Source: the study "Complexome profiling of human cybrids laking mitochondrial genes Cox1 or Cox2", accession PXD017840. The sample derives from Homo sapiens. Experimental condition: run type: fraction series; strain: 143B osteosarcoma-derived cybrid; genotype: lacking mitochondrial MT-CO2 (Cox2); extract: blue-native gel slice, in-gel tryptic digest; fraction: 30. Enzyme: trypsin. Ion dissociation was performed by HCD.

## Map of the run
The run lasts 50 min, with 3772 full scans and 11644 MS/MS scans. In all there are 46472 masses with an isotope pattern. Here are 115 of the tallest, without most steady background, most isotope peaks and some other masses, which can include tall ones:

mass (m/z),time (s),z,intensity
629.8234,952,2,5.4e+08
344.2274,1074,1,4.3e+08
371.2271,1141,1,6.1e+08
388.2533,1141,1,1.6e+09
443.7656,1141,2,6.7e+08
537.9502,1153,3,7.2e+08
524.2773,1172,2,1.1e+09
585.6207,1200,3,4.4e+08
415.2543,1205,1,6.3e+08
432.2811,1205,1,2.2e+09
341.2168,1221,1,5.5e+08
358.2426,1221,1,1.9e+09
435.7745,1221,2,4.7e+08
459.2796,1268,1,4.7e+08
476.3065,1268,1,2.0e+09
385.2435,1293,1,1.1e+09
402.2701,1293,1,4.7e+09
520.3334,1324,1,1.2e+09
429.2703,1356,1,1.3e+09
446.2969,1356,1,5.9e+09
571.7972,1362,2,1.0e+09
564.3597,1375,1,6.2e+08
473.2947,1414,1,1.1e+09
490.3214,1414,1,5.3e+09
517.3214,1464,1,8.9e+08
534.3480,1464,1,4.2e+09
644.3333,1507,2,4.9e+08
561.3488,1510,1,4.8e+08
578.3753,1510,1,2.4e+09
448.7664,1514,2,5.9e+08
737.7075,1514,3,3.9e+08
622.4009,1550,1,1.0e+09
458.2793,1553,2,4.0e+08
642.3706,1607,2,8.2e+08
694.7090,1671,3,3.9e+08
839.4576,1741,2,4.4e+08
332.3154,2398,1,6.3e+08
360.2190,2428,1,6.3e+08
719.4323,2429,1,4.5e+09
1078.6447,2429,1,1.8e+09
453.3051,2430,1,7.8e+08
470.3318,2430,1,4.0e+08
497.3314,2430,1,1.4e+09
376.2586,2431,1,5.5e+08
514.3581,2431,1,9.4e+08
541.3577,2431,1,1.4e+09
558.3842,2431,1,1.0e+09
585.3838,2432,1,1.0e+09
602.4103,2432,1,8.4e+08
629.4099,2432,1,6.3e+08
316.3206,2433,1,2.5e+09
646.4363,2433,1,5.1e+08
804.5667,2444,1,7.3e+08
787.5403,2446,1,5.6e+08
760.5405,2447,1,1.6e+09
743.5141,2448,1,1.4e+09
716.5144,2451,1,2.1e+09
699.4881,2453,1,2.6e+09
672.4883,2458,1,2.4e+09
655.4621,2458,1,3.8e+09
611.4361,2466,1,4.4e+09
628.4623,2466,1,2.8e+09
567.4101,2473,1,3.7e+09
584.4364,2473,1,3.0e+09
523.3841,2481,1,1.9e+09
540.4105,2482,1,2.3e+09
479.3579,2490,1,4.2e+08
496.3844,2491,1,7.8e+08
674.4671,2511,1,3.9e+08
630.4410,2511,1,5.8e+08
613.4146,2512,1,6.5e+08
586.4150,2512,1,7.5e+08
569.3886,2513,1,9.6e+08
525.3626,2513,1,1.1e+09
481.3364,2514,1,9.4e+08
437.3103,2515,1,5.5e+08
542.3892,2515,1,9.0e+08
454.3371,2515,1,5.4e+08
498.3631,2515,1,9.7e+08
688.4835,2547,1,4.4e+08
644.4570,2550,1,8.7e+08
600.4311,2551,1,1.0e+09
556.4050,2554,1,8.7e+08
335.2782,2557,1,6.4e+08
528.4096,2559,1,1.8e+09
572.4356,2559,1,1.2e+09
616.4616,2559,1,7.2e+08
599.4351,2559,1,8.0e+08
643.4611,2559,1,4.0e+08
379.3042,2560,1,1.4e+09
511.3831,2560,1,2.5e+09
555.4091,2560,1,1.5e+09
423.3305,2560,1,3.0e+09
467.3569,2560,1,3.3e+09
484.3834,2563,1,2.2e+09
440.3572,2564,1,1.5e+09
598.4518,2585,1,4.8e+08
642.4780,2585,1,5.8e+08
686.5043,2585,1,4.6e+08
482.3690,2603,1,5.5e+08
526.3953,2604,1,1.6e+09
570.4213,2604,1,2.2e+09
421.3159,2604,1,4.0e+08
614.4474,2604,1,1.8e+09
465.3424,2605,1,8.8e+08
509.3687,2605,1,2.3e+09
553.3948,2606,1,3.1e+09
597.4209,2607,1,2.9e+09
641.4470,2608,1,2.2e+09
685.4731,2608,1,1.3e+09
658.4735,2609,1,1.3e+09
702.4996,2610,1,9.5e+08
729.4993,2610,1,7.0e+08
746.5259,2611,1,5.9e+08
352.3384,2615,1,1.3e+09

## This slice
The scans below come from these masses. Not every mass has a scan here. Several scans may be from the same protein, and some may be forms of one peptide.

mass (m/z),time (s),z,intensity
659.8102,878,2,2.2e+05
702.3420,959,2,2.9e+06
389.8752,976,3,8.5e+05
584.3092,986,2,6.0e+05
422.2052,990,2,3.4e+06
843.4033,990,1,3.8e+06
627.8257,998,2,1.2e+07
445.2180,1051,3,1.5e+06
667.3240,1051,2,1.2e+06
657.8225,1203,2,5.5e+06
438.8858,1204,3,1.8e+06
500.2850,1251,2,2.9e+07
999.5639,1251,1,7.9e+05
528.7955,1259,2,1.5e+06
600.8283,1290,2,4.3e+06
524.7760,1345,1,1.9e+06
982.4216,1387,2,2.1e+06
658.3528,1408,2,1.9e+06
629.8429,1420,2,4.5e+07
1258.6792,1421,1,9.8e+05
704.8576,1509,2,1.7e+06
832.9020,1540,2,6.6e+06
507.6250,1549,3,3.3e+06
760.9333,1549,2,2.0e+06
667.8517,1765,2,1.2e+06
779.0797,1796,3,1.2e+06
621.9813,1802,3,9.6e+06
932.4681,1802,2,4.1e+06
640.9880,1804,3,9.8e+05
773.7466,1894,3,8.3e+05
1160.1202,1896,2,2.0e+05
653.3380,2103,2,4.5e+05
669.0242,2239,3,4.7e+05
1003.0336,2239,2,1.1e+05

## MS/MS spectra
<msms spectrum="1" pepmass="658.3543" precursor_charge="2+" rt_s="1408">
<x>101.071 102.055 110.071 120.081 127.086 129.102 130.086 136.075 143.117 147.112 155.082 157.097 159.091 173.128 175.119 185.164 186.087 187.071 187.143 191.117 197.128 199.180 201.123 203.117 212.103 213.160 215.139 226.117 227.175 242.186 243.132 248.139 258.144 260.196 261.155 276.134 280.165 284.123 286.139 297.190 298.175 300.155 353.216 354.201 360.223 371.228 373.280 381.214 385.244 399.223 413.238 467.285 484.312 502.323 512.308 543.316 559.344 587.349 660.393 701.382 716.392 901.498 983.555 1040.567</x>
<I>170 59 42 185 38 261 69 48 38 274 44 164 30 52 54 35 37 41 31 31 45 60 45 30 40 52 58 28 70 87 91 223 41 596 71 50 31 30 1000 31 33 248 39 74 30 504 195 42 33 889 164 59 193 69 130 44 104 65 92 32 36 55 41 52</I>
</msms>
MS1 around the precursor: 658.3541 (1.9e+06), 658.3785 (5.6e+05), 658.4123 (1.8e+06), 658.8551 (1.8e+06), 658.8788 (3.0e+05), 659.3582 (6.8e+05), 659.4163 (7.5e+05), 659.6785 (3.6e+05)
Putative peptide: [Carbamidomethyl]-AFGPGLEGGLVNK
Estimated confidence: likely
Source protein: Filamin-C (FLNC, Q14315), if the peptide is right
Peak labels:
mz,ion
101.071,a1
102.055,imm E
120.081,imm F
129.102,y1-H2O
130.086,y1-NH3
147.112,y1
248.139,a2
261.155,y2
276.134,b2
360.223,y3
587.349,y6
716.392,y7
983.555,y10
1040.567,y11

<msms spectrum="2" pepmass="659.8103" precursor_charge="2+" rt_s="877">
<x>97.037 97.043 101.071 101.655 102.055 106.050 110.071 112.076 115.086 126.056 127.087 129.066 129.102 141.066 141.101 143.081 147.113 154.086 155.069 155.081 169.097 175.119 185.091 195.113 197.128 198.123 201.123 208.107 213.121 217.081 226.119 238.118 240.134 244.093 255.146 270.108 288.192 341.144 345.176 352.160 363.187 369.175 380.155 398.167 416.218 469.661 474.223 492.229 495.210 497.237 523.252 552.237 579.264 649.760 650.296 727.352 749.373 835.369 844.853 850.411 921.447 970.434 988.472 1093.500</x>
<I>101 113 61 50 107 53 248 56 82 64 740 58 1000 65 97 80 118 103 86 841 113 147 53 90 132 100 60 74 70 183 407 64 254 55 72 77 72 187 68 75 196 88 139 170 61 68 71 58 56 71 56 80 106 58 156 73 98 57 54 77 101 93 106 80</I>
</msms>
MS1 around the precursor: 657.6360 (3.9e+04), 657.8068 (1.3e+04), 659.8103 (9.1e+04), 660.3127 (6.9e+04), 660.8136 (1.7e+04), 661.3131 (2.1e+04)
Putative peptide: GPAGDATVASEKES
Estimated confidence: confident
Source protein: Neutral amino acid transporter B(0) (SLC1A5, Q15758)
Peak labels:
mz,ion
101.071,int(AG-CO)
102.055,imm E
106.050,y1
127.087,a2
129.066,int(AG)
141.101,int(PA-CO)
155.081,b2
169.097,int(PA)
198.123,a3
201.123,int(TV)
208.107,b3-H2O
217.081,y2-H2O
226.119,b3
244.093,int(AGD)
341.144,int(PAGD)
345.176,y3-H2O
363.187,y3
380.155,b5-H2O
398.167,b5
474.223,y4-H2O
492.229,y4
552.237,b7-H2O
579.264,y5
650.296,y6
749.373,y7
850.411,y8
921.447,y9
1093.500,y11

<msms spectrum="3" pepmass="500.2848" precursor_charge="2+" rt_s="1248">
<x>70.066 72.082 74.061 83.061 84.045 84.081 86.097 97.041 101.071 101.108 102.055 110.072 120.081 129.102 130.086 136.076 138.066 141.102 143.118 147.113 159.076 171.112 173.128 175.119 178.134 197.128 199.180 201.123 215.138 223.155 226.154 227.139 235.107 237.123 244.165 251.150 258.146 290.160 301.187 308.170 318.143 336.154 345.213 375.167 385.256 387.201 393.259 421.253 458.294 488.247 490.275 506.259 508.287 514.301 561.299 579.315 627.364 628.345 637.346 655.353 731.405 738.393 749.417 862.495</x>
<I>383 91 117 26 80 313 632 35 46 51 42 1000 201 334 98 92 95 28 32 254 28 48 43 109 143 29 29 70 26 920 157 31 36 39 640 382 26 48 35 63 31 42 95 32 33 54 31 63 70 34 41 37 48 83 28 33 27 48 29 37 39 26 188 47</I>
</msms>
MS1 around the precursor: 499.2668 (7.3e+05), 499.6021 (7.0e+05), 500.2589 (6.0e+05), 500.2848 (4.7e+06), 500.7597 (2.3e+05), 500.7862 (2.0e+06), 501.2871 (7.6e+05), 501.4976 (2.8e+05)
Putative peptide: HIGISFTPK
Estimated confidence: confident
Source protein: Filamin-C (FLNC, Q14315)
Peak labels:
mz,ion
70.066,imm P
74.061,imm T
84.081,imm K-NH3
86.097,imm L/I
101.108,imm K
110.072,imm H
120.081,imm F
129.102,y1-H2O
130.086,y1-NH3
143.118,int(IG-CO)
147.113,y1
171.112,int(IG)
173.128,int(IS-CO)
201.123,int(IS)
223.155,a2
226.154,y2-H2O
227.139,y2-NH3
235.107,int(SF)
244.165,y2
251.150,b2
258.146,int(GIS)
290.160,y5 2+
308.170,b3
318.143,int(SFT-H2O)
336.154,int(SFT)
345.213,y3
393.259,a4
421.253,b4
490.275,b5-H2O
508.287,b5
561.299,y5-H2O
579.315,y5
627.364,a6
637.346,b6-H2O
655.353,b6
731.405,y7-H2O
738.393,b7-H2O
749.417,y7
862.495,y8

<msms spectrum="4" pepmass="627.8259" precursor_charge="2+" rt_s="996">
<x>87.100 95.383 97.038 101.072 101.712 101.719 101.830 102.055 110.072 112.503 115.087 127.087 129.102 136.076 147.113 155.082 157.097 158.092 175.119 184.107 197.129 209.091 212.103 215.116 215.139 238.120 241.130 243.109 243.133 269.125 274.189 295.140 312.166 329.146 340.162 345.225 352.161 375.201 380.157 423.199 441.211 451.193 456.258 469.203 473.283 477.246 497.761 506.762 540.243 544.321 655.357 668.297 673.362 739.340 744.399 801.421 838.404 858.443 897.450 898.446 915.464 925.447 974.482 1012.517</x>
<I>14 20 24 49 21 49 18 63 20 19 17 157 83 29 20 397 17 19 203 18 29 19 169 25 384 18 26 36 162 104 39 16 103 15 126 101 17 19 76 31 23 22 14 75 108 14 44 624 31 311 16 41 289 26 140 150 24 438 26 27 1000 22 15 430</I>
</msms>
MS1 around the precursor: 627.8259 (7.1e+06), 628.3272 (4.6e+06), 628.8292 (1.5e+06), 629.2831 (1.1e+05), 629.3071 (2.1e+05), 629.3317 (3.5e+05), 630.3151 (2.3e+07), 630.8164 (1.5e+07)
Putative peptide: LEPGGGAEAQAVR
Estimated confidence: confident
Source protein: Filamin-C (FLNC, Q14315)
Peak labels:
mz,ion
101.072,imm Q
102.055,imm E
127.087,int(PG-CO)
155.082,int(PG)
158.092,y1-NH3
175.119,y1
212.103,int(PGG)
215.139,a2
243.109,int(GGGA)
243.133,b2
269.125,int(PGGG)
274.189,y2
329.146,int(EAQ)
340.162,int(PGGGA)
345.225,y3
456.258,y4-NH3
469.203,int(PGGGAE)
473.283,y4
497.761,y11-H2O 2+
506.762,y11 2+
544.321,y5
655.357,y6-H2O
673.362,y6
744.399,y7
801.421,y8
858.443,y9
897.450,y10-H2O
898.446,y10-NH3
915.464,y10
1012.517,y11

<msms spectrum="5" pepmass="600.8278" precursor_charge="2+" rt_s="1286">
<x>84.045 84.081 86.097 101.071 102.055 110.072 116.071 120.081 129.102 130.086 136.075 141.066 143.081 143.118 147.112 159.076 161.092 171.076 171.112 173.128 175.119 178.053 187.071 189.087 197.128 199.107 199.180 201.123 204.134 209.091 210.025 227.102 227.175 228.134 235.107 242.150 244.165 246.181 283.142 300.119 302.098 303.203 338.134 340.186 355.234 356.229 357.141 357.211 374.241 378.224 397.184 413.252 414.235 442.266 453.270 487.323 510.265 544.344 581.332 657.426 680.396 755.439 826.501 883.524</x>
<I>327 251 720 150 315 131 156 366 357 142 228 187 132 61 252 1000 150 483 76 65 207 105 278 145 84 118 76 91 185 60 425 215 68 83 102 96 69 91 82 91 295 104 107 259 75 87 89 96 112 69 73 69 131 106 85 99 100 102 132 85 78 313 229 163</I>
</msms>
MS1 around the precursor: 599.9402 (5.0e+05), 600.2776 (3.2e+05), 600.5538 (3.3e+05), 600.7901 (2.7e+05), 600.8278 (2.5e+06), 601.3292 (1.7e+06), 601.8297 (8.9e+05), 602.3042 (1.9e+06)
Putative peptide: STEPE[Carbamidomethyl]LIQVK
Estimated confidence: possible
Source protein: Neutral amino acid transporter B(0) (SLC1A5, Q15758), if the peptide is right
Peak labels:
mz,ion
84.045,imm E-H2O
84.081,imm K-NH3
86.097,imm L/I
101.071,imm Q
102.055,imm E
129.102,y1-H2O
130.086,y1-NH3
147.112,y1
161.092,a2
171.076,b2-H2O
189.087,b2
246.181,y2
300.119,b3-H2O
355.234,int(LIQ)
356.229,y3-H2O
357.211,y3-NH3
374.241,y3
442.266,y7 2+
487.323,y4
883.524,y7

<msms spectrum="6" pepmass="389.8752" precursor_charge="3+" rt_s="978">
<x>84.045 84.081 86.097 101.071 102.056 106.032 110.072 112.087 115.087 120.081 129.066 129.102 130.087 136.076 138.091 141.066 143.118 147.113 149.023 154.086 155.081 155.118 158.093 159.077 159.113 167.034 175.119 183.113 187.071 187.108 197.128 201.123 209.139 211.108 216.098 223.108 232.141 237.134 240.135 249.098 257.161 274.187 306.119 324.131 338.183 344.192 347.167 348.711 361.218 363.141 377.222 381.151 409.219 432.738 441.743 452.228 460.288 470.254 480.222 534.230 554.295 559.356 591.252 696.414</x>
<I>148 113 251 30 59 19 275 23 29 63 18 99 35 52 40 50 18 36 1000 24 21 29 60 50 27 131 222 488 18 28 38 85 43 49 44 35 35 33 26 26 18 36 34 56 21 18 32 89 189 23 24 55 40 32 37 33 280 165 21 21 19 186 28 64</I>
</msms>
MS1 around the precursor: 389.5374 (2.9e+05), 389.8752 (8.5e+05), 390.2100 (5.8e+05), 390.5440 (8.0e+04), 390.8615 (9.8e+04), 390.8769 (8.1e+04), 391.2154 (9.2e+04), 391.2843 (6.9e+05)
Putative peptide: EVGE[Carbamidomethyl]HVVSVR
Estimated confidence: likely
Source protein: Filamin-C (FLNC, Q14315), if the peptide is right
Peak labels:
mz,ion
84.045,imm E-H2O
102.056,a1
110.072,imm H
112.087,imm R-NH3
158.093,y1-NH3
175.119,y1
201.123,a2
211.108,b2-H2O
257.161,y2-NH3
274.187,y2
344.192,y3-NH3
348.711,y6 2+
361.218,y3
363.141,int(GE[Carbamidomethyl]H-H2O)
381.151,int(GE[Carbamidomethyl]H)
432.738,y7-H2O 2+
441.743,y7 2+
460.288,y4
470.254,y8 2+
480.222,int(VGE[Carbamidomethyl]H)
559.356,y5
591.252,b5-H2O
696.414,y6

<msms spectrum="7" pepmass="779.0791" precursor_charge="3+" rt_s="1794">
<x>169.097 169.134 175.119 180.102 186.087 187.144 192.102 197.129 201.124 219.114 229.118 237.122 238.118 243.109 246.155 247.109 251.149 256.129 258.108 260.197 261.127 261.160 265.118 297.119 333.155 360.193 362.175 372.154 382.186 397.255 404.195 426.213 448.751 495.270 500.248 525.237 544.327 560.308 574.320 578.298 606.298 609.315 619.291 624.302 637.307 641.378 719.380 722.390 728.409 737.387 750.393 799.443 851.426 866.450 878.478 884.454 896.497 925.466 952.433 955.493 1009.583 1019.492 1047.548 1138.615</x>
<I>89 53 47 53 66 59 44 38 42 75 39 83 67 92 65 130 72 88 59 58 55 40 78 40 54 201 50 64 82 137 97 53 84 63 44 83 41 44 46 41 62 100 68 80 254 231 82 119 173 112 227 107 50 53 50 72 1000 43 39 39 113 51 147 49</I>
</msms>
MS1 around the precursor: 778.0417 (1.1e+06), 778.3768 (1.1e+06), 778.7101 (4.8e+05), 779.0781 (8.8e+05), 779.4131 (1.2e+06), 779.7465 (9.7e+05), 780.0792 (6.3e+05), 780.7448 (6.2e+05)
Putative peptide: YTIM[Oxidation]VLFANQEIPASPFHIK
Estimated confidence: confident
Source protein: Filamin-C (FLNC, Q14315)
Peak labels:
mz,ion
169.097,int(PA)
186.087,int(AN)
219.114,int(FA)
237.122,a2
238.118,int(PAS-H2O)
243.109,int(NQ)
247.109,b2-H2O
251.149,int(HI)
256.129,int(PAS)
258.108,int(QE)
260.197,y2
261.127,int(IM[Oxidation])
261.160,int(LF)
265.118,b2
333.155,int(FAN)
360.193,b3-H2O
362.175,int(TIM[Oxidation])
372.154,int(NQE)
382.186,int(PFH)
397.255,y3
448.751,y8 2+
495.270,int(PFHI)
500.248,int(PASPF)
525.237,b4
544.327,y4
560.308,b5-CH4SO
606.298,b5-H2O
624.302,b5
637.307,int(PASPFH)
641.378,y5
719.380,b6-H2O
728.409,y6
737.387,b6
799.443,y7
866.450,b7-H2O
878.478,y8-H2O
884.454,b7
896.497,y8
955.493,b8
1009.583,y9
1138.615,y10

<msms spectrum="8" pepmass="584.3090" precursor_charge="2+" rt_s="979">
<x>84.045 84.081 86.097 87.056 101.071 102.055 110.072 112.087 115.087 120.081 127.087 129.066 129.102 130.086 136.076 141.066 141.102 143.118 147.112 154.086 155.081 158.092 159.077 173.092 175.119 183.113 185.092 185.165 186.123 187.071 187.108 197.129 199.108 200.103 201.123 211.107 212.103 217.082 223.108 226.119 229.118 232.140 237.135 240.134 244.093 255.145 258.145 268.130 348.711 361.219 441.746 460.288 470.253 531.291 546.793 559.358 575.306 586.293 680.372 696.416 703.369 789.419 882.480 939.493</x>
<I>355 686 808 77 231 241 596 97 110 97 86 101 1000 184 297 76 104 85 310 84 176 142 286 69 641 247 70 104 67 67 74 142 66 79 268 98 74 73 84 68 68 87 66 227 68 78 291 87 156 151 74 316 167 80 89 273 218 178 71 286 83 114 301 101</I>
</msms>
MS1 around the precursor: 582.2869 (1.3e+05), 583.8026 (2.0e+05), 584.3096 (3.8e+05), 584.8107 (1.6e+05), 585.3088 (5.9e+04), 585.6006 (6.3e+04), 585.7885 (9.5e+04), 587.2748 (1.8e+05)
Putative peptide: EVGE[Carbamidomethyl]HVVSVR
Estimated confidence: likely
Source protein: Filamin-C (FLNC, Q14315), if the peptide is right
Peak labels:
mz,ion
84.045,imm E-H2O
102.055,a1
110.072,imm H
112.087,imm R-NH3
158.092,y1-NH3
175.119,y1
201.123,a2
211.107,b2-H2O
229.118,b2
258.145,a3
268.130,b3-H2O
348.711,y6 2+
361.219,y3
441.746,y7 2+
460.288,y4
470.253,y8 2+
559.358,y5
575.306,parent-H2O 2+
696.416,y6
882.480,y7
939.493,y8

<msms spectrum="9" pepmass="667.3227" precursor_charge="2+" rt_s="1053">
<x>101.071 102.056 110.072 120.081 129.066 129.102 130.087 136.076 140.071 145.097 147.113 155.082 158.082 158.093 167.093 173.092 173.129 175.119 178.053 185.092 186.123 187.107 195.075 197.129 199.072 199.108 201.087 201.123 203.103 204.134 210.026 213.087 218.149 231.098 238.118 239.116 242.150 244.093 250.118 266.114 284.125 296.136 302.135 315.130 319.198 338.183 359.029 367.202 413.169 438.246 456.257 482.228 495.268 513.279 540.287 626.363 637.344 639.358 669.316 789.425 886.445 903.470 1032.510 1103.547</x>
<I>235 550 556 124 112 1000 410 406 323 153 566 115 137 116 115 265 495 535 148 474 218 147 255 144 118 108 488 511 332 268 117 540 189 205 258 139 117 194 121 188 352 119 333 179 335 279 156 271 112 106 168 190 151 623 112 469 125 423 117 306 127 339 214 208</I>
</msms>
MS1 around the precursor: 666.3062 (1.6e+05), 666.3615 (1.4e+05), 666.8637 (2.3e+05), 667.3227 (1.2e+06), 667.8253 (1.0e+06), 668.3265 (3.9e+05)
Putative peptide: ETAENYLGHTAK
Estimated confidence: confident
Source protein: Stress-70 protein, mitochondrial (HSPA9, P38646)
Peak labels:
mz,ion
102.056,a1
110.072,imm H
129.102,y1-H2O
130.087,y1-NH3
136.076,imm Y
145.097,int(TA-CO)
147.113,y1
155.082,int(TA-H2O)
173.092,int(TA)
201.087,int(AE)
201.123,y2-NH3
203.103,a2
213.087,b2-H2O
218.149,y2
231.098,b2
244.093,int(EN)
284.125,b3-H2O
296.136,int(GHT)
302.135,b3
315.130,int(AEN)
319.198,y3
413.169,b4-H2O
438.246,y4-H2O
456.257,y4
495.268,y5-H2O
513.279,y5
626.363,y6
789.425,y7
886.445,y8-NH3
903.470,y8
1032.510,y9
1103.547,y10

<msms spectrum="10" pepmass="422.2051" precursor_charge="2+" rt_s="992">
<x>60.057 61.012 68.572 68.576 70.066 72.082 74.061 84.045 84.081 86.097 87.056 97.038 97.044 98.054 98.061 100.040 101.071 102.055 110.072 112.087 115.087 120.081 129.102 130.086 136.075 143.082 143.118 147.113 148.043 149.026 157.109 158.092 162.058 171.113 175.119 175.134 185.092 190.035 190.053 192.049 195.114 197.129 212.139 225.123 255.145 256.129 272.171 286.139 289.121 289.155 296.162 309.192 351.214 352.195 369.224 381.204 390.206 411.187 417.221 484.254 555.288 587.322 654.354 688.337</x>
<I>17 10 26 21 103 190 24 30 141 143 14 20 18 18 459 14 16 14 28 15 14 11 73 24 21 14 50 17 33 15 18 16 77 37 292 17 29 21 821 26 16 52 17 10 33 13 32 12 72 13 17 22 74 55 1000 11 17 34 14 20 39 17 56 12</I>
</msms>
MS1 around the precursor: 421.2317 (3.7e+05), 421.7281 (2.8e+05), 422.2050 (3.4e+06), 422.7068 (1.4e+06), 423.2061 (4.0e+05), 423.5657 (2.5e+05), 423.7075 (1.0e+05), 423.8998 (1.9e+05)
Putative peptide: [Acetyl]-M[Oxidation]VADPPR
Estimated confidence: confident
Source protein: Neutral amino acid transporter B(0) (SLC1A5, Q15758)
Peak labels:
mz,ion
70.066,imm P
72.082,imm V
112.087,imm R-NH3
143.118,int(VA-CO)
157.109,y1-H2O
158.092,y1-NH3
162.058,a1
171.113,int(VA)
175.119,y1
190.053,b1
195.114,int(PP)
225.123,b2-CH4SO
255.145,y2-NH3
272.171,y2
286.139,int(VAD)
289.121,b2
296.162,b3-CH4SO
351.214,y3-H2O
352.195,y3-NH3
369.224,y3
390.206,parent-CH4SO 2+
411.187,b4-CH4SO
484.254,y4
555.288,y5
654.354,y6

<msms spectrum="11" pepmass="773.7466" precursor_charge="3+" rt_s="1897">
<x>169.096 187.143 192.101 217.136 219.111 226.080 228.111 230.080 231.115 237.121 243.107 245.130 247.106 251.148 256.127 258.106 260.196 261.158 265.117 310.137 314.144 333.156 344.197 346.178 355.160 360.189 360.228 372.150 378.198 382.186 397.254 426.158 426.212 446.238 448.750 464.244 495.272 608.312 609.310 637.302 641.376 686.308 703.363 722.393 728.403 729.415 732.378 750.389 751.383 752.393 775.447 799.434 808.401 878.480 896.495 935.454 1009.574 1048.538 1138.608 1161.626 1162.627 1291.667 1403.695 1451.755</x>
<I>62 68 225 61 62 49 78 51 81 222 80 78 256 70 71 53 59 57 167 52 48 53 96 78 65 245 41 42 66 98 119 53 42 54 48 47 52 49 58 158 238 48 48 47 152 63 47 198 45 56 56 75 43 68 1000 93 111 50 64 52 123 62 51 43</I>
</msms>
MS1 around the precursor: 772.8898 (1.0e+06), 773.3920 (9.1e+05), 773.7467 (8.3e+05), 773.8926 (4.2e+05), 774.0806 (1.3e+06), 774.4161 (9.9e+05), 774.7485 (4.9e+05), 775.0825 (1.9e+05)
Relative to scan 7, this peptide measures about 16.00 Da lighter. The peaks in common include scan 7's y3, y5, y6, y7, y8, y8 2+, y9 and y10. Moved by the same mass: scan 7's b5 to 608.312.
Putative peptide: YTIMVLFANQEIPASPFHIK
Estimated confidence: confident
Source protein: Filamin-C (FLNC, Q14315)
Peak labels:
mz,ion
169.096,int(PA)
217.136,int(IM-CO)
219.111,int(FA)
231.115,int(MV)
237.121,a2
243.107,int(NQ)
245.130,int(IM)
247.106,b2-H2O
251.148,int(HI)
256.127,int(PAS)
258.106,int(QE)
260.196,y2
261.158,int(LF)
265.117,b2
314.144,int(ANQ)
333.156,int(FAN)
344.197,int(IMV)
346.178,int(TIM)
360.189,b3-H2O
360.228,int(VLF)
372.150,int(NQE)
378.198,b3
382.186,int(PFH)
397.254,y3
446.238,int(LFAN)
448.750,y8 2+
495.272,int(PFHI)
608.312,b5
637.302,int(PASPFH)
641.376,y5
728.403,y6
799.434,y7
878.480,y8-H2O
896.495,y8
1009.574,y9
1138.608,y10
1451.755,y13

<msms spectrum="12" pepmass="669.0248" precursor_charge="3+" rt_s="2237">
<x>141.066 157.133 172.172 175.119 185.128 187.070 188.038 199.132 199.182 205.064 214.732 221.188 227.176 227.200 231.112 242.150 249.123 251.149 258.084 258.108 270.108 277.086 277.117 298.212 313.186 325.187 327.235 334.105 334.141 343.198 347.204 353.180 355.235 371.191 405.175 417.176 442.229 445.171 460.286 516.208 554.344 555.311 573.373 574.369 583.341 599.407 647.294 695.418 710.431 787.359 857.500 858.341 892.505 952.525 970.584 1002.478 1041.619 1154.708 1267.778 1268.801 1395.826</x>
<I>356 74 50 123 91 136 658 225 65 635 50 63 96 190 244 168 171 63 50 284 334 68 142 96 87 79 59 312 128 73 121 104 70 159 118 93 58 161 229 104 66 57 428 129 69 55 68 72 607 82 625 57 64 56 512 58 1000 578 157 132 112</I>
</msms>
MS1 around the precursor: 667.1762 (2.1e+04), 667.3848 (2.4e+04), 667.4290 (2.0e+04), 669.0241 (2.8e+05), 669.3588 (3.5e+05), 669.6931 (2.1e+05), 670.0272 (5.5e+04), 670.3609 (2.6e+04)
Putative peptide: GM[Oxidation]EFEGAIIALFHLLATR
Estimated confidence: confident
Source protein: Protein transport protein Sec61 subunit alpha isoform 1 (SEC61A1, P61619)
Peak labels:
mz,ion
141.066,b2-CH4SO
157.133,int(AI-CO)
175.119,y1
185.128,int(AI)
187.070,int(EG)
199.182,int(II-CO)
205.064,b2
227.176,int(II)
242.150,int(GAI)
249.123,int(EF-CO)
251.149,int(HL)
258.108,int(EGA)
270.108,b3-CH4SO
277.086,int(M[Oxidation]E)
277.117,int(EF)
298.212,int(AII)
334.105,b3
334.141,int(FEG)
347.204,y3
355.235,int(GAII)
371.191,int(EGAI)
405.175,int(FEGA)
417.176,b4-CH4SO
460.286,y4
573.373,y5
710.431,y6
787.359,b8-CH4SO
857.500,y7
970.584,y8
1041.619,y9
1154.708,y10
1267.778,y11

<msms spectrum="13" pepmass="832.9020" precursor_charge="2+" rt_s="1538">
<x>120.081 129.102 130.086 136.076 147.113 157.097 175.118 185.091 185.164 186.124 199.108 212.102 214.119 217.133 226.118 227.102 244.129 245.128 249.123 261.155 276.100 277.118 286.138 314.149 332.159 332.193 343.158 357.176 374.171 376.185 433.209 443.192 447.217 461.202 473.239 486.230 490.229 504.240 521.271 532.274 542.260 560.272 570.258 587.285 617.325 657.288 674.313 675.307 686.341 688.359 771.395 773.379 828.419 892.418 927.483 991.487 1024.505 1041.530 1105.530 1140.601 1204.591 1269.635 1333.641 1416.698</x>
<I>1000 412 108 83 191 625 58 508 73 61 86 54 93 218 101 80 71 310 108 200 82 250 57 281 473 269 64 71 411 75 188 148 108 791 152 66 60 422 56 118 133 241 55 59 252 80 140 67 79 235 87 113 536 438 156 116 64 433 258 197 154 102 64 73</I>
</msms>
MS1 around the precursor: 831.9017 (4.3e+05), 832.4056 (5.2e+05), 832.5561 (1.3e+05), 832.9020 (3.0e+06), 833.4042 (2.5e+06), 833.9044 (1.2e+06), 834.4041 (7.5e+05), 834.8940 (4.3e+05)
Putative peptide: SPFEVNVGM[Oxidation]ALGDANK
Estimated confidence: confident
Source protein: Filamin-C (FLNC, Q14315)
Peak labels:
mz,ion
120.081,imm F
129.102,y1-H2O
130.086,y1-NH3
147.113,y1
157.097,a2
185.091,b2
186.124,int(VN-CO)
214.119,int(VN)
217.133,int(PF-CO)
244.129,y2-NH3
245.128,int(PF)
249.123,int(FE-CO)
261.155,y2
276.100,int(GM[Oxidation]A)
277.118,int(FE)
286.138,int(LGD)
314.149,b3-H2O
332.159,b3
332.193,y3
343.158,int(EVN)
357.176,int(ALGD)
374.171,int(PFE)
376.185,int(FEV)
433.209,a4
443.192,b4-H2O
447.217,y4
461.202,b4
473.239,int(PFEV)
486.230,y5-H2O
490.229,int(FEVN)
504.240,y5
532.274,a5
542.260,b5-H2O
560.272,b5
587.285,int(PFEVN)
617.325,y6
657.288,b6-NH3
674.313,b6
688.359,y7
771.395,y8-CH4SO
773.379,b7
828.419,y9-CH4SO
892.418,y9
927.483,y10-CH4SO
991.487,y10
1041.530,y11-CH4SO
1105.530,y11
1140.601,y12-CH4SO
1204.591,y12
1269.635,y13-CH4SO
1333.641,y13

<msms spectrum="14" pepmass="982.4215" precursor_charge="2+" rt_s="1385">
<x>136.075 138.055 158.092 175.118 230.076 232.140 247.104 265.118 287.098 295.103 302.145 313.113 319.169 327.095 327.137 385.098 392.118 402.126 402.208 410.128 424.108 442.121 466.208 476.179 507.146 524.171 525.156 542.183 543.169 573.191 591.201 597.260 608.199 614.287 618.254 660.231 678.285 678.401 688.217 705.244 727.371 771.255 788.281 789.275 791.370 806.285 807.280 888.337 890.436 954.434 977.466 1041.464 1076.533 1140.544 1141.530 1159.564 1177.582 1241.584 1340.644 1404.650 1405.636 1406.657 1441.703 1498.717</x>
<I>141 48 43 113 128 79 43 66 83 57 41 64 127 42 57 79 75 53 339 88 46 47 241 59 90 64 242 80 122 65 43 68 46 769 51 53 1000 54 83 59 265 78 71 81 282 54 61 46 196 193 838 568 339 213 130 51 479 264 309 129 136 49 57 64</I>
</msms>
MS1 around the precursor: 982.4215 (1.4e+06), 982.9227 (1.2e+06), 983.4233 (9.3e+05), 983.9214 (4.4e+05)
Putative peptide: DNGDGTYTVSYLPDM[Oxidation]SGR
Estimated confidence: confident
Source protein: Filamin-C (FLNC, Q14315)
Peak labels:
mz,ion
136.075,imm Y
158.092,y1-NH3
175.118,y1
230.076,b2
232.140,y2
265.118,int(TY)
287.098,b3
302.145,y3-NH3
319.169,y3
385.098,b4-NH3
402.126,b4
402.208,y4-CH4SO
442.121,b5-NH3
466.208,y4
542.183,b6-H2O
543.169,b6-NH3
614.287,y6-CH4SO
678.285,y6
705.244,b7-H2O
727.371,y7-CH4SO
791.370,y7
806.285,b8-H2O
807.280,b8-NH3
890.436,y8-CH4SO
954.434,y8
977.466,y9-CH4SO
1041.464,y9
1076.533,y10-CH4SO
1140.544,y10
1177.582,y11-CH4SO
1241.584,y11
1340.644,y12-CH4SO
1404.650,y12
1498.717,y14-CH4SO

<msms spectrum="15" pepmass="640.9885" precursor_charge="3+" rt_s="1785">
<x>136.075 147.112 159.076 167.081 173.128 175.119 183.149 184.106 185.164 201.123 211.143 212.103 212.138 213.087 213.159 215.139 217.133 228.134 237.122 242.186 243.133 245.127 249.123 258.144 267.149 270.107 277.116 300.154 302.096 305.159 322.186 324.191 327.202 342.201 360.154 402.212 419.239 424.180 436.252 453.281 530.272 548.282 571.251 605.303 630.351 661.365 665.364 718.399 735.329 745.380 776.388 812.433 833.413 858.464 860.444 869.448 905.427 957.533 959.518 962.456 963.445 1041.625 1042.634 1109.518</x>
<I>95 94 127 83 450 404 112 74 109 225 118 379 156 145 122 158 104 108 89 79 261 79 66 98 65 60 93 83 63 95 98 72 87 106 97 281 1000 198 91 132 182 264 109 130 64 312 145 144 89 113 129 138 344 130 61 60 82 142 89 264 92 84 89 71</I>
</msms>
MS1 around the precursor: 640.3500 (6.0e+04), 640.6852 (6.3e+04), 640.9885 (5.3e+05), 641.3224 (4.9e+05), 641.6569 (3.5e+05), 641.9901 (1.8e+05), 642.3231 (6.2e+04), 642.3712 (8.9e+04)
Putative peptide: KIPNPDFFED[Carbamidomethyl]LEPFR
Estimated confidence: possible
Alternatives: KIPNPDFFE[Carbamidomethyl]DLEPFR - unlikely
Source protein: Calnexin (CANX, P27824), if the peptide is right
Peak labels, taking the likeliest candidate:
mz,ion
175.119,y1
183.149,int(IP-CO)
184.106,int(PN-CO)
211.143,int(IP)
212.103,int(PN)
213.087,int(PD)
215.139,int(LE-CO)
217.133,int(PF-CO)
242.186,b2
243.133,int(LE)
245.127,int(PF)
249.123,int(FE-CO)
277.116,int(FE)
302.096,int(ED[Carbamidomethyl])
305.159,y2-NH3
322.186,y2
360.154,int(PDF)
402.212,y3-NH3
419.239,y3
424.180,int(PNPD)
436.252,b4-NH3
453.281,b4
530.272,y4-H2O
548.282,y4
571.251,int(PNPDF)
661.365,y5
665.364,b6
812.433,b7
833.413,y6
962.456,y7
1109.518,y8

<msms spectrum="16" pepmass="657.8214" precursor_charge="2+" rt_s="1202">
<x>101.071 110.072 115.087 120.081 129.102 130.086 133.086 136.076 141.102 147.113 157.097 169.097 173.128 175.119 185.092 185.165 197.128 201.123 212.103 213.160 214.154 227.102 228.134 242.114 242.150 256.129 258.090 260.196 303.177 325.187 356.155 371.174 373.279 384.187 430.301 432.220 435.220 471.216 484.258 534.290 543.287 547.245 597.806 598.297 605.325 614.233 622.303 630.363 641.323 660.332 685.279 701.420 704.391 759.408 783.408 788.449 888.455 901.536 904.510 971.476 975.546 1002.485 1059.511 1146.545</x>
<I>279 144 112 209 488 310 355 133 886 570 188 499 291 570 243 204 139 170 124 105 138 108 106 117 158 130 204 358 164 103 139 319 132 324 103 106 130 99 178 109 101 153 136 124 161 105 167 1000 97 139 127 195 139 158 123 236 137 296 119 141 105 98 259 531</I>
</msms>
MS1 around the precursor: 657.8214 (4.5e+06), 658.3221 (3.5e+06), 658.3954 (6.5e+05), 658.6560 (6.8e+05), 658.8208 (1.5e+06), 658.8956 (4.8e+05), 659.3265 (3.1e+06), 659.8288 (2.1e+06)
Putative peptide: APSGNEEPC[Carbamidomethyl]LLK
Estimated confidence: confident
Source protein: Filamin-C (FLNC, Q14315)
Peak labels:
mz,ion
129.102,y1-H2O
130.086,y1-NH3
141.102,a2
147.113,y1
169.097,b2
228.134,a3
242.114,int(PSG)
256.129,b3
260.196,y2
356.155,int(PSGN)
371.174,int(PC[Carbamidomethyl]L)
373.279,y3
484.258,int(PC[Carbamidomethyl]LL)
622.303,y11 2+
630.363,y5
685.279,b7
759.408,y6
888.455,y7
1002.485,y8
1059.511,y9
1146.545,y10

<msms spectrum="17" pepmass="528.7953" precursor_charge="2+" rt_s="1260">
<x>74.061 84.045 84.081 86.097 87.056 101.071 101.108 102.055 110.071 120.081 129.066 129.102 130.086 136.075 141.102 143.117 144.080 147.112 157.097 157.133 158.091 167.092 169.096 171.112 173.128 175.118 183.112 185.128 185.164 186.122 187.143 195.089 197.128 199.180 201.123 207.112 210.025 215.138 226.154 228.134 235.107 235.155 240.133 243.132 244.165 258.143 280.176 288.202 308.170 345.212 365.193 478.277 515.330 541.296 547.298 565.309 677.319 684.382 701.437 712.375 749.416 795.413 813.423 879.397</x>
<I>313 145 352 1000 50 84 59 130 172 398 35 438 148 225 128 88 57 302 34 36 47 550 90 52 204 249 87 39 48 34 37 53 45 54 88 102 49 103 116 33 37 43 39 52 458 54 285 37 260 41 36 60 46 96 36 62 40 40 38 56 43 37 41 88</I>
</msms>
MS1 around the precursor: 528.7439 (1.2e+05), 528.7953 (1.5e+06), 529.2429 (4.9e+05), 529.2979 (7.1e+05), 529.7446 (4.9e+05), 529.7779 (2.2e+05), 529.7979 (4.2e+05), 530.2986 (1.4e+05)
Against scan 3, this peptide measures about 57.02 Da heavier. The peaks in common include scan 3's y1, y2, y3 and y7. Moved by the same mass: scan 3's b2 to 308.170, b3 to 365.193, b4 to 478.277, b5 to 565.309, b6 to 712.375.
Putative peptide: H[Carbamidomethyl]IGISFTPK
Estimated confidence: possible
Alternatives: [Carbamidomethyl]-HIGISFTPK - unlikely
Source protein: Filamin-C (FLNC, Q14315)
Peak labels, taking the likeliest candidate:
mz,ion
74.061,imm T
84.081,imm K-NH3
86.097,imm L/I
101.108,imm K
110.071,imm H
120.081,imm F
129.102,y1-H2O
130.086,y1-NH3
143.117,int(IG-CO)
147.112,y1
167.092,a1
171.112,int(IG)
173.128,int(IS-CO)
183.112,int(IS-H2O)
201.123,int(IS)
207.112,int(SF-CO)
226.154,y2-H2O
235.107,int(SF)
240.133,int(GIS-H2O)
244.165,y2
258.143,int(GIS)
280.176,a2
308.170,b2
345.212,y3
365.193,b3
478.277,b4
547.298,b5-H2O
565.309,b5
684.382,a6
712.375,b6
749.416,y7
795.413,b7-H2O
813.423,b7

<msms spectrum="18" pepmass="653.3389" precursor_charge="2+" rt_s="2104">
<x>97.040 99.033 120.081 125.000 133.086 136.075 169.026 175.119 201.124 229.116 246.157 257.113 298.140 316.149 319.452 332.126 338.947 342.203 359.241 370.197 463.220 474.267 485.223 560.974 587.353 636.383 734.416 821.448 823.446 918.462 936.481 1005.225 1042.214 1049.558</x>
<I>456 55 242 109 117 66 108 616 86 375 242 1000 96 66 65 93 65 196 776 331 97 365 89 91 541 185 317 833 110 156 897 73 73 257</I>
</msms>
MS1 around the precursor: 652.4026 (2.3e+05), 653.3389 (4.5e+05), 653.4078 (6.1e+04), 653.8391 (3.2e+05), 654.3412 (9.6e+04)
Putative peptide: [Formyl]-EVLDSFLDLAR
Estimated confidence: probable
Source protein: Neutral amino acid transporter B(0) (SLC1A5, Q15758)
Peak labels:
mz,ion
120.081,imm F
175.119,y1
229.116,a2
246.157,y2
257.113,b2
298.140,int(LDS-H2O)
316.149,int(LDS)
342.203,a3
359.241,y3
370.197,b3
463.220,int(LDSF)
474.267,y4
485.223,b4
587.353,y5
734.416,y6
821.448,y7
918.462,y8-H2O
936.481,y8
1049.558,y9

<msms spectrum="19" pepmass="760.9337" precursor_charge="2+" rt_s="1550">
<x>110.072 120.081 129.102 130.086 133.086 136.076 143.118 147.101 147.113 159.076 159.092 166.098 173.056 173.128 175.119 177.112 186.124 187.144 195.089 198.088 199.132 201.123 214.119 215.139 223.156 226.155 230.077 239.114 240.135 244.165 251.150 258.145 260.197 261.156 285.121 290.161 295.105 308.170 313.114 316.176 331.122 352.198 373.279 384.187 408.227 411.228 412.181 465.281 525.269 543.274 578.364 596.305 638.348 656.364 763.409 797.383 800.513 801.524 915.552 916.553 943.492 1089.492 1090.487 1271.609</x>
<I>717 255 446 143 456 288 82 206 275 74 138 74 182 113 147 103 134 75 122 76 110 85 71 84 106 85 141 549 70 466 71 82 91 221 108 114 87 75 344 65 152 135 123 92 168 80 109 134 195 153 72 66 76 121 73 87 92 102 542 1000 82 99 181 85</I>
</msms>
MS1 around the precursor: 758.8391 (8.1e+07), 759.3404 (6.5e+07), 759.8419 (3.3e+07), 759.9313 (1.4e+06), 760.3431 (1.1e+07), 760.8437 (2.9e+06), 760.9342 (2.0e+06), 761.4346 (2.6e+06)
Putative peptide: HTIIISWGGVNVPK
Estimated confidence: probable
Source protein: Filamin-C (FLNC, Q14315)
Peak labels:
mz,ion
110.072,imm H
129.102,y1-H2O
130.086,y1-NH3
147.113,y1
159.092,imm W
214.119,int(GGV)
226.155,y2-H2O
239.114,b2
244.165,y2
352.198,b3
465.281,b4
578.364,b5
943.492,y9

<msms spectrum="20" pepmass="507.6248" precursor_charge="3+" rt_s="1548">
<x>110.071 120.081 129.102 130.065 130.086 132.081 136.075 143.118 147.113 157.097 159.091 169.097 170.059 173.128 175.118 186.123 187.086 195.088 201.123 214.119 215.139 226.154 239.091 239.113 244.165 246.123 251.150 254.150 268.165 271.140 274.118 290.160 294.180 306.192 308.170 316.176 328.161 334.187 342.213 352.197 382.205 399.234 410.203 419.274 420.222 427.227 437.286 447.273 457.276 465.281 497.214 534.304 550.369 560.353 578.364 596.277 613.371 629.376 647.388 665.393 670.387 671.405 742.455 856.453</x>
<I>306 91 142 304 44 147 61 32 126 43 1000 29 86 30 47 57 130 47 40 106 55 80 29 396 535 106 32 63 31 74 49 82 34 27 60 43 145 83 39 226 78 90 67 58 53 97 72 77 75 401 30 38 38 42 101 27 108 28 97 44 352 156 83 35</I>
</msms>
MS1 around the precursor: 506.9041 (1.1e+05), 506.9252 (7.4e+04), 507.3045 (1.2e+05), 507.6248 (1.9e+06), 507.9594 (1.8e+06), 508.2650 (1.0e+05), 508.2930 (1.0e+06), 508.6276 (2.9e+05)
Same neutral mass as scan 19, at another charge and at about the same time. The peaks in common include scan 19's b2, b3, b4, b5, y1 and y2.
Putative peptide: HTIIISWGGVNVPK
Estimated confidence: confident
Source protein: Filamin-C (FLNC, Q14315)
Peak labels:
mz,ion
110.071,imm H
129.102,y1-H2O
130.086,y1-NH3
147.113,y1
157.097,int(GV)
159.091,imm W
173.128,int(IS-CO)
186.123,int(VN-CO)
201.123,int(IS)
214.119,int(VN)
215.139,int(TI)
226.154,y2-H2O
239.113,b2
244.165,y2
246.123,int(SW-CO)
271.140,int(GVN)
274.118,int(SW)
328.161,int(GGVN)
334.187,b3-H2O
352.197,b3
420.222,y8-NH3 2+
437.286,a4
447.273,b4-H2O
457.276,y4
465.281,b4
550.369,a5
560.353,b5-H2O
578.364,b5
613.371,y6
647.388,b6-H2O
665.393,b6
670.387,y7

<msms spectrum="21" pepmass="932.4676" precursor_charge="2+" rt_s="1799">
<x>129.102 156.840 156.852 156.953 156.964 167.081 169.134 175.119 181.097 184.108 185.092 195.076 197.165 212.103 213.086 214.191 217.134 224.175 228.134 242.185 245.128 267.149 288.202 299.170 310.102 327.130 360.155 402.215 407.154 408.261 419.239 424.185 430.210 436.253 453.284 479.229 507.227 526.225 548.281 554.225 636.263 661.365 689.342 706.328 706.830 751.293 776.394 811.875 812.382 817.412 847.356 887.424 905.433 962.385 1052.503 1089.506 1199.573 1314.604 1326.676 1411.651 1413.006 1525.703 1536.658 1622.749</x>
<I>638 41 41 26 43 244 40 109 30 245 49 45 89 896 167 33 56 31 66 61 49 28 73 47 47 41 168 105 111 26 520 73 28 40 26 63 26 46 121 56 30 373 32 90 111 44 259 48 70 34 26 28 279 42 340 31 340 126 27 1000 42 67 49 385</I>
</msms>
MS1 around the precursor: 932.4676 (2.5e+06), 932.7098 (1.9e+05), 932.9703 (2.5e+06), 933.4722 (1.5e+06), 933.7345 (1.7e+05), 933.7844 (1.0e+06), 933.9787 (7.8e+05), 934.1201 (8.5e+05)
Putative peptide: KIPNPDFFEDLEPFR
Estimated confidence: confident
Source protein: Calnexin (CANX, P27824)
Peak labels:
mz,ion
175.119,y1
184.108,int(PN-CO)
185.092,int(PD-CO)
212.103,int(PN)
213.086,int(PD)
214.191,a2
217.134,int(PF-CO)
224.175,b2-H2O
242.185,b2
245.128,int(PF)
327.130,int(NPD)
360.155,int(PDF)
402.215,y3-NH3
419.239,y3
424.185,int(FFE)
436.253,b4-NH3
453.284,b4
507.227,int(PDFF)
548.281,y4
636.263,int(PDFFE)
661.365,y5
706.328,y11 2+
706.830,y11 2+ M+1
751.293,int(PDFFED)
776.394,y6
811.875,y13 2+
812.382,y13 2+ M+1
887.424,y7-H2O
905.433,y7
1052.503,y8
1199.573,y9
1314.604,y10
1411.651,y11
1525.703,y12
1622.749,y13

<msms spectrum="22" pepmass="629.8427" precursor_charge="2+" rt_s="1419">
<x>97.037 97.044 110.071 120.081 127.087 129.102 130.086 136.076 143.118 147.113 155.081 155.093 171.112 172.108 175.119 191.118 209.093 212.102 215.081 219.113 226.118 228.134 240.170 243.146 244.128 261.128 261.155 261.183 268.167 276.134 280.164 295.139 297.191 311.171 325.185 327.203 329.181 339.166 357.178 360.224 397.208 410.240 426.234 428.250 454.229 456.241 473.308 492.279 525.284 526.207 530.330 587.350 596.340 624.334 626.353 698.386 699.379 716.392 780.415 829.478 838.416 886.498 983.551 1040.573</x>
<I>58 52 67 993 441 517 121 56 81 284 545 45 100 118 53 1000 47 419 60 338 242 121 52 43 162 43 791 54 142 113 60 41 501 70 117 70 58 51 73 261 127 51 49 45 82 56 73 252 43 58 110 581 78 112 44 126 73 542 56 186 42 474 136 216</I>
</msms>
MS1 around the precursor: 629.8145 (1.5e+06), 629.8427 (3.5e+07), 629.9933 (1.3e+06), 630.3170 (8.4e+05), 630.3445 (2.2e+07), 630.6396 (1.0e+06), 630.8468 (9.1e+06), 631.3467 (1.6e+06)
Putative peptide: AFGPGLEGGLVNK
Estimated confidence: confident
Source protein: Filamin-C (FLNC, Q14315)
Peak labels:
mz,ion
120.081,imm F
127.087,int(GP-CO)
129.102,y1-H2O
130.086,y1-NH3
143.118,int(GL-CO)
147.113,y1
155.081,int(GP)
171.112,int(GL)
191.118,a2
212.102,int(GPG)
219.113,b2
228.134,int(GGL)
243.146,y2-H2O
244.128,y2-NH3
261.155,y2
268.167,int(PGL)
276.134,b3
325.185,int(GPGL)
327.203,int(LVN)
357.178,int(GLEG)
360.224,y3
397.208,int(PGLE)
454.229,int(PGLEG)
473.308,y4
492.279,y10 2+
525.284,b6-H2O
530.330,y5
587.350,y6
698.386,y7-H2O
716.392,y7
829.478,y8
886.498,y9
983.551,y10
1040.573,y11

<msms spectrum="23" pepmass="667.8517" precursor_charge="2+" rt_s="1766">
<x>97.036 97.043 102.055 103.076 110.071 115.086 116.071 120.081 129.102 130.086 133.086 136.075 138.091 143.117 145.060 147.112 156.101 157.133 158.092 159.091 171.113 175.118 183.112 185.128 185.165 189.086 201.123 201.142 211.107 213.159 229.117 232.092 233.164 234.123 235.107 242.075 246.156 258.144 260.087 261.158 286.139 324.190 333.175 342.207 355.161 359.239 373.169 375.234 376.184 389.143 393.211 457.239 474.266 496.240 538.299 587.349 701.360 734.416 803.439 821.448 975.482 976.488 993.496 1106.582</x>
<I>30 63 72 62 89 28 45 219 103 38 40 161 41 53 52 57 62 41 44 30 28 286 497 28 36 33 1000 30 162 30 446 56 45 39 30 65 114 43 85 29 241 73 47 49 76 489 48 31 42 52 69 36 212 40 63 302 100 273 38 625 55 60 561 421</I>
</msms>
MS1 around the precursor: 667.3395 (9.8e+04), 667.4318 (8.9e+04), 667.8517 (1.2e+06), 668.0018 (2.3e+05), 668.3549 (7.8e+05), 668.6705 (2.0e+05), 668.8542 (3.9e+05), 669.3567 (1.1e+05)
Against scan 18, the neutral mass is about 29.03 Da heavier. Recurring here: scan 18's y1, y2, y3, y4, y5, y6 and y7.
Putative peptide: EVLD[Carbamidomethyl]SFLDLAR
Estimated confidence: probable
Source protein: Neutral amino acid transporter B(0) (SLC1A5, Q15758)
Peak labels:
mz,ion
102.055,a1
120.081,imm F
157.133,int(LA-CO)
158.092,y1-NH3
175.118,y1
185.128,int(LA)
185.165,int(VL-CO)
201.123,a2
211.107,b2-H2O
213.159,int(VL)
229.117,b2
232.092,int(D[Carbamidomethyl]S-CO)
233.164,int(FL-CO)
235.107,int(SF)
242.075,int(D[Carbamidomethyl]S-H2O)
246.156,y2
258.144,int(LD[Carbamidomethyl]-CO)
260.087,int(D[Carbamidomethyl]S)
261.158,int(FL)
286.139,int(LD[Carbamidomethyl])
324.190,b3-H2O
355.161,int(LD[Carbamidomethyl]S-H2O)
359.239,y3
373.169,int(LD[Carbamidomethyl]S)
376.184,int(FLD)
457.239,y4-NH3
474.266,y4
496.240,b4-H2O
587.349,y5
734.416,y6
803.439,y7-H2O
821.448,y7
975.482,y8-H2O
976.488,y8-H2O M+1
993.496,y8
1106.582,y9

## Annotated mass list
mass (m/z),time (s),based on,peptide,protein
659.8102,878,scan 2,GPAGDATVASEKES,SLC1A5
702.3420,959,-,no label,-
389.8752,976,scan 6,EVGE[Carbamidomethyl]HVVSVR (uncertain),"FLNC, if the peptide is right"
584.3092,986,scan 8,EVGE[Carbamidomethyl]HVVSVR (uncertain),"FLNC, if the peptide is right"
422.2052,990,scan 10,[Acetyl]-M[Oxidation]VADPPR,SLC1A5
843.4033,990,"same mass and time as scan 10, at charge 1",[Acetyl]-M[Oxidation]VADPPR,SLC1A5
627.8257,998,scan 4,LEPGGGAEAQAVR,FLNC
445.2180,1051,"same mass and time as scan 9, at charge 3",ETAENYLGHTAK,HSPA9
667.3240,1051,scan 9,ETAENYLGHTAK,HSPA9
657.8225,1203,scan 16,APSGNEEPC[Carbamidomethyl]LLK,FLNC
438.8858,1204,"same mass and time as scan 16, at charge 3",APSGNEEPC[Carbamidomethyl]LLK,FLNC
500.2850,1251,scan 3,HIGISFTPK,FLNC
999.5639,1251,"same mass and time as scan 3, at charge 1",HIGISFTPK,FLNC
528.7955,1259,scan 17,H[Carbamidomethyl]IGISFTPK (site uncertain),FLNC
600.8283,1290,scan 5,STEPE[Carbamidomethyl]LIQVK (only a guess),"SLC1A5, if the peptide is right"
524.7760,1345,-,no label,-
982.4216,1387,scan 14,DNGDGTYTVSYLPDM[Oxidation]SGR,FLNC
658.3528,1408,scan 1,[Carbamidomethyl]-AFGPGLEGGLVNK (uncertain),"FLNC, if the peptide is right"
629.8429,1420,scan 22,AFGPGLEGGLVNK,FLNC
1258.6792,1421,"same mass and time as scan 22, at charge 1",AFGPGLEGGLVNK,FLNC
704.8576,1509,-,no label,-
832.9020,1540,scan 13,SPFEVNVGM[Oxidation]ALGDANK,FLNC
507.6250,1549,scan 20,HTIIISWGGVNVPK,FLNC
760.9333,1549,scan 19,HTIIISWGGVNVPK,FLNC
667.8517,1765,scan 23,EVLD[Carbamidomethyl]SFLDLAR,SLC1A5
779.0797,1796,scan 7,YTIM[Oxidation]VLFANQEIPASPFHIK,FLNC
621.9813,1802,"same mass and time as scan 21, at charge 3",KIPNPDFFEDLEPFR,CANX
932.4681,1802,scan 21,KIPNPDFFEDLEPFR,CANX
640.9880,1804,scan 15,KIPNPDFFED[Carbamidomethyl]LEPFR (uncertain),"CANX, if the peptide is right"
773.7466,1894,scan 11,YTIMVLFANQEIPASPFHIK,FLNC
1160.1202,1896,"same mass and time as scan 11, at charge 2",YTIMVLFANQEIPASPFHIK,FLNC
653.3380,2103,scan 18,[Formyl]-EVLDSFLDLAR,SLC1A5
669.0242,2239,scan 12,GM[Oxidation]EFEGAIIALFHLLATR,SEC61A1
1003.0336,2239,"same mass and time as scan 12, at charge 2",GM[Oxidation]EFEGAIIALFHLLATR,SEC61A1

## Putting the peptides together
- Scans 2, 10, 18 and 23: 3 peptides of Neutral amino acid transporter B(0) (SLC1A5, Q15758). These scans cover residues 1-7, 179-189 and 526-539 of its 541 residues. Scan 5 may belong here too.
- Scans 3, 4, 7, 11, 13, 14, 16, 17, 19, 20 and 22: 8 peptides of Filamin-C (FLNC, Q14315). These scans cover residues 362-377, 738-751, 841-860, 1015-1027, 1355-1367, 1592-1609, 1983-1994 and 2000-2008 of its 2725 residues. Scans 1, 6 and 8 may belong here too.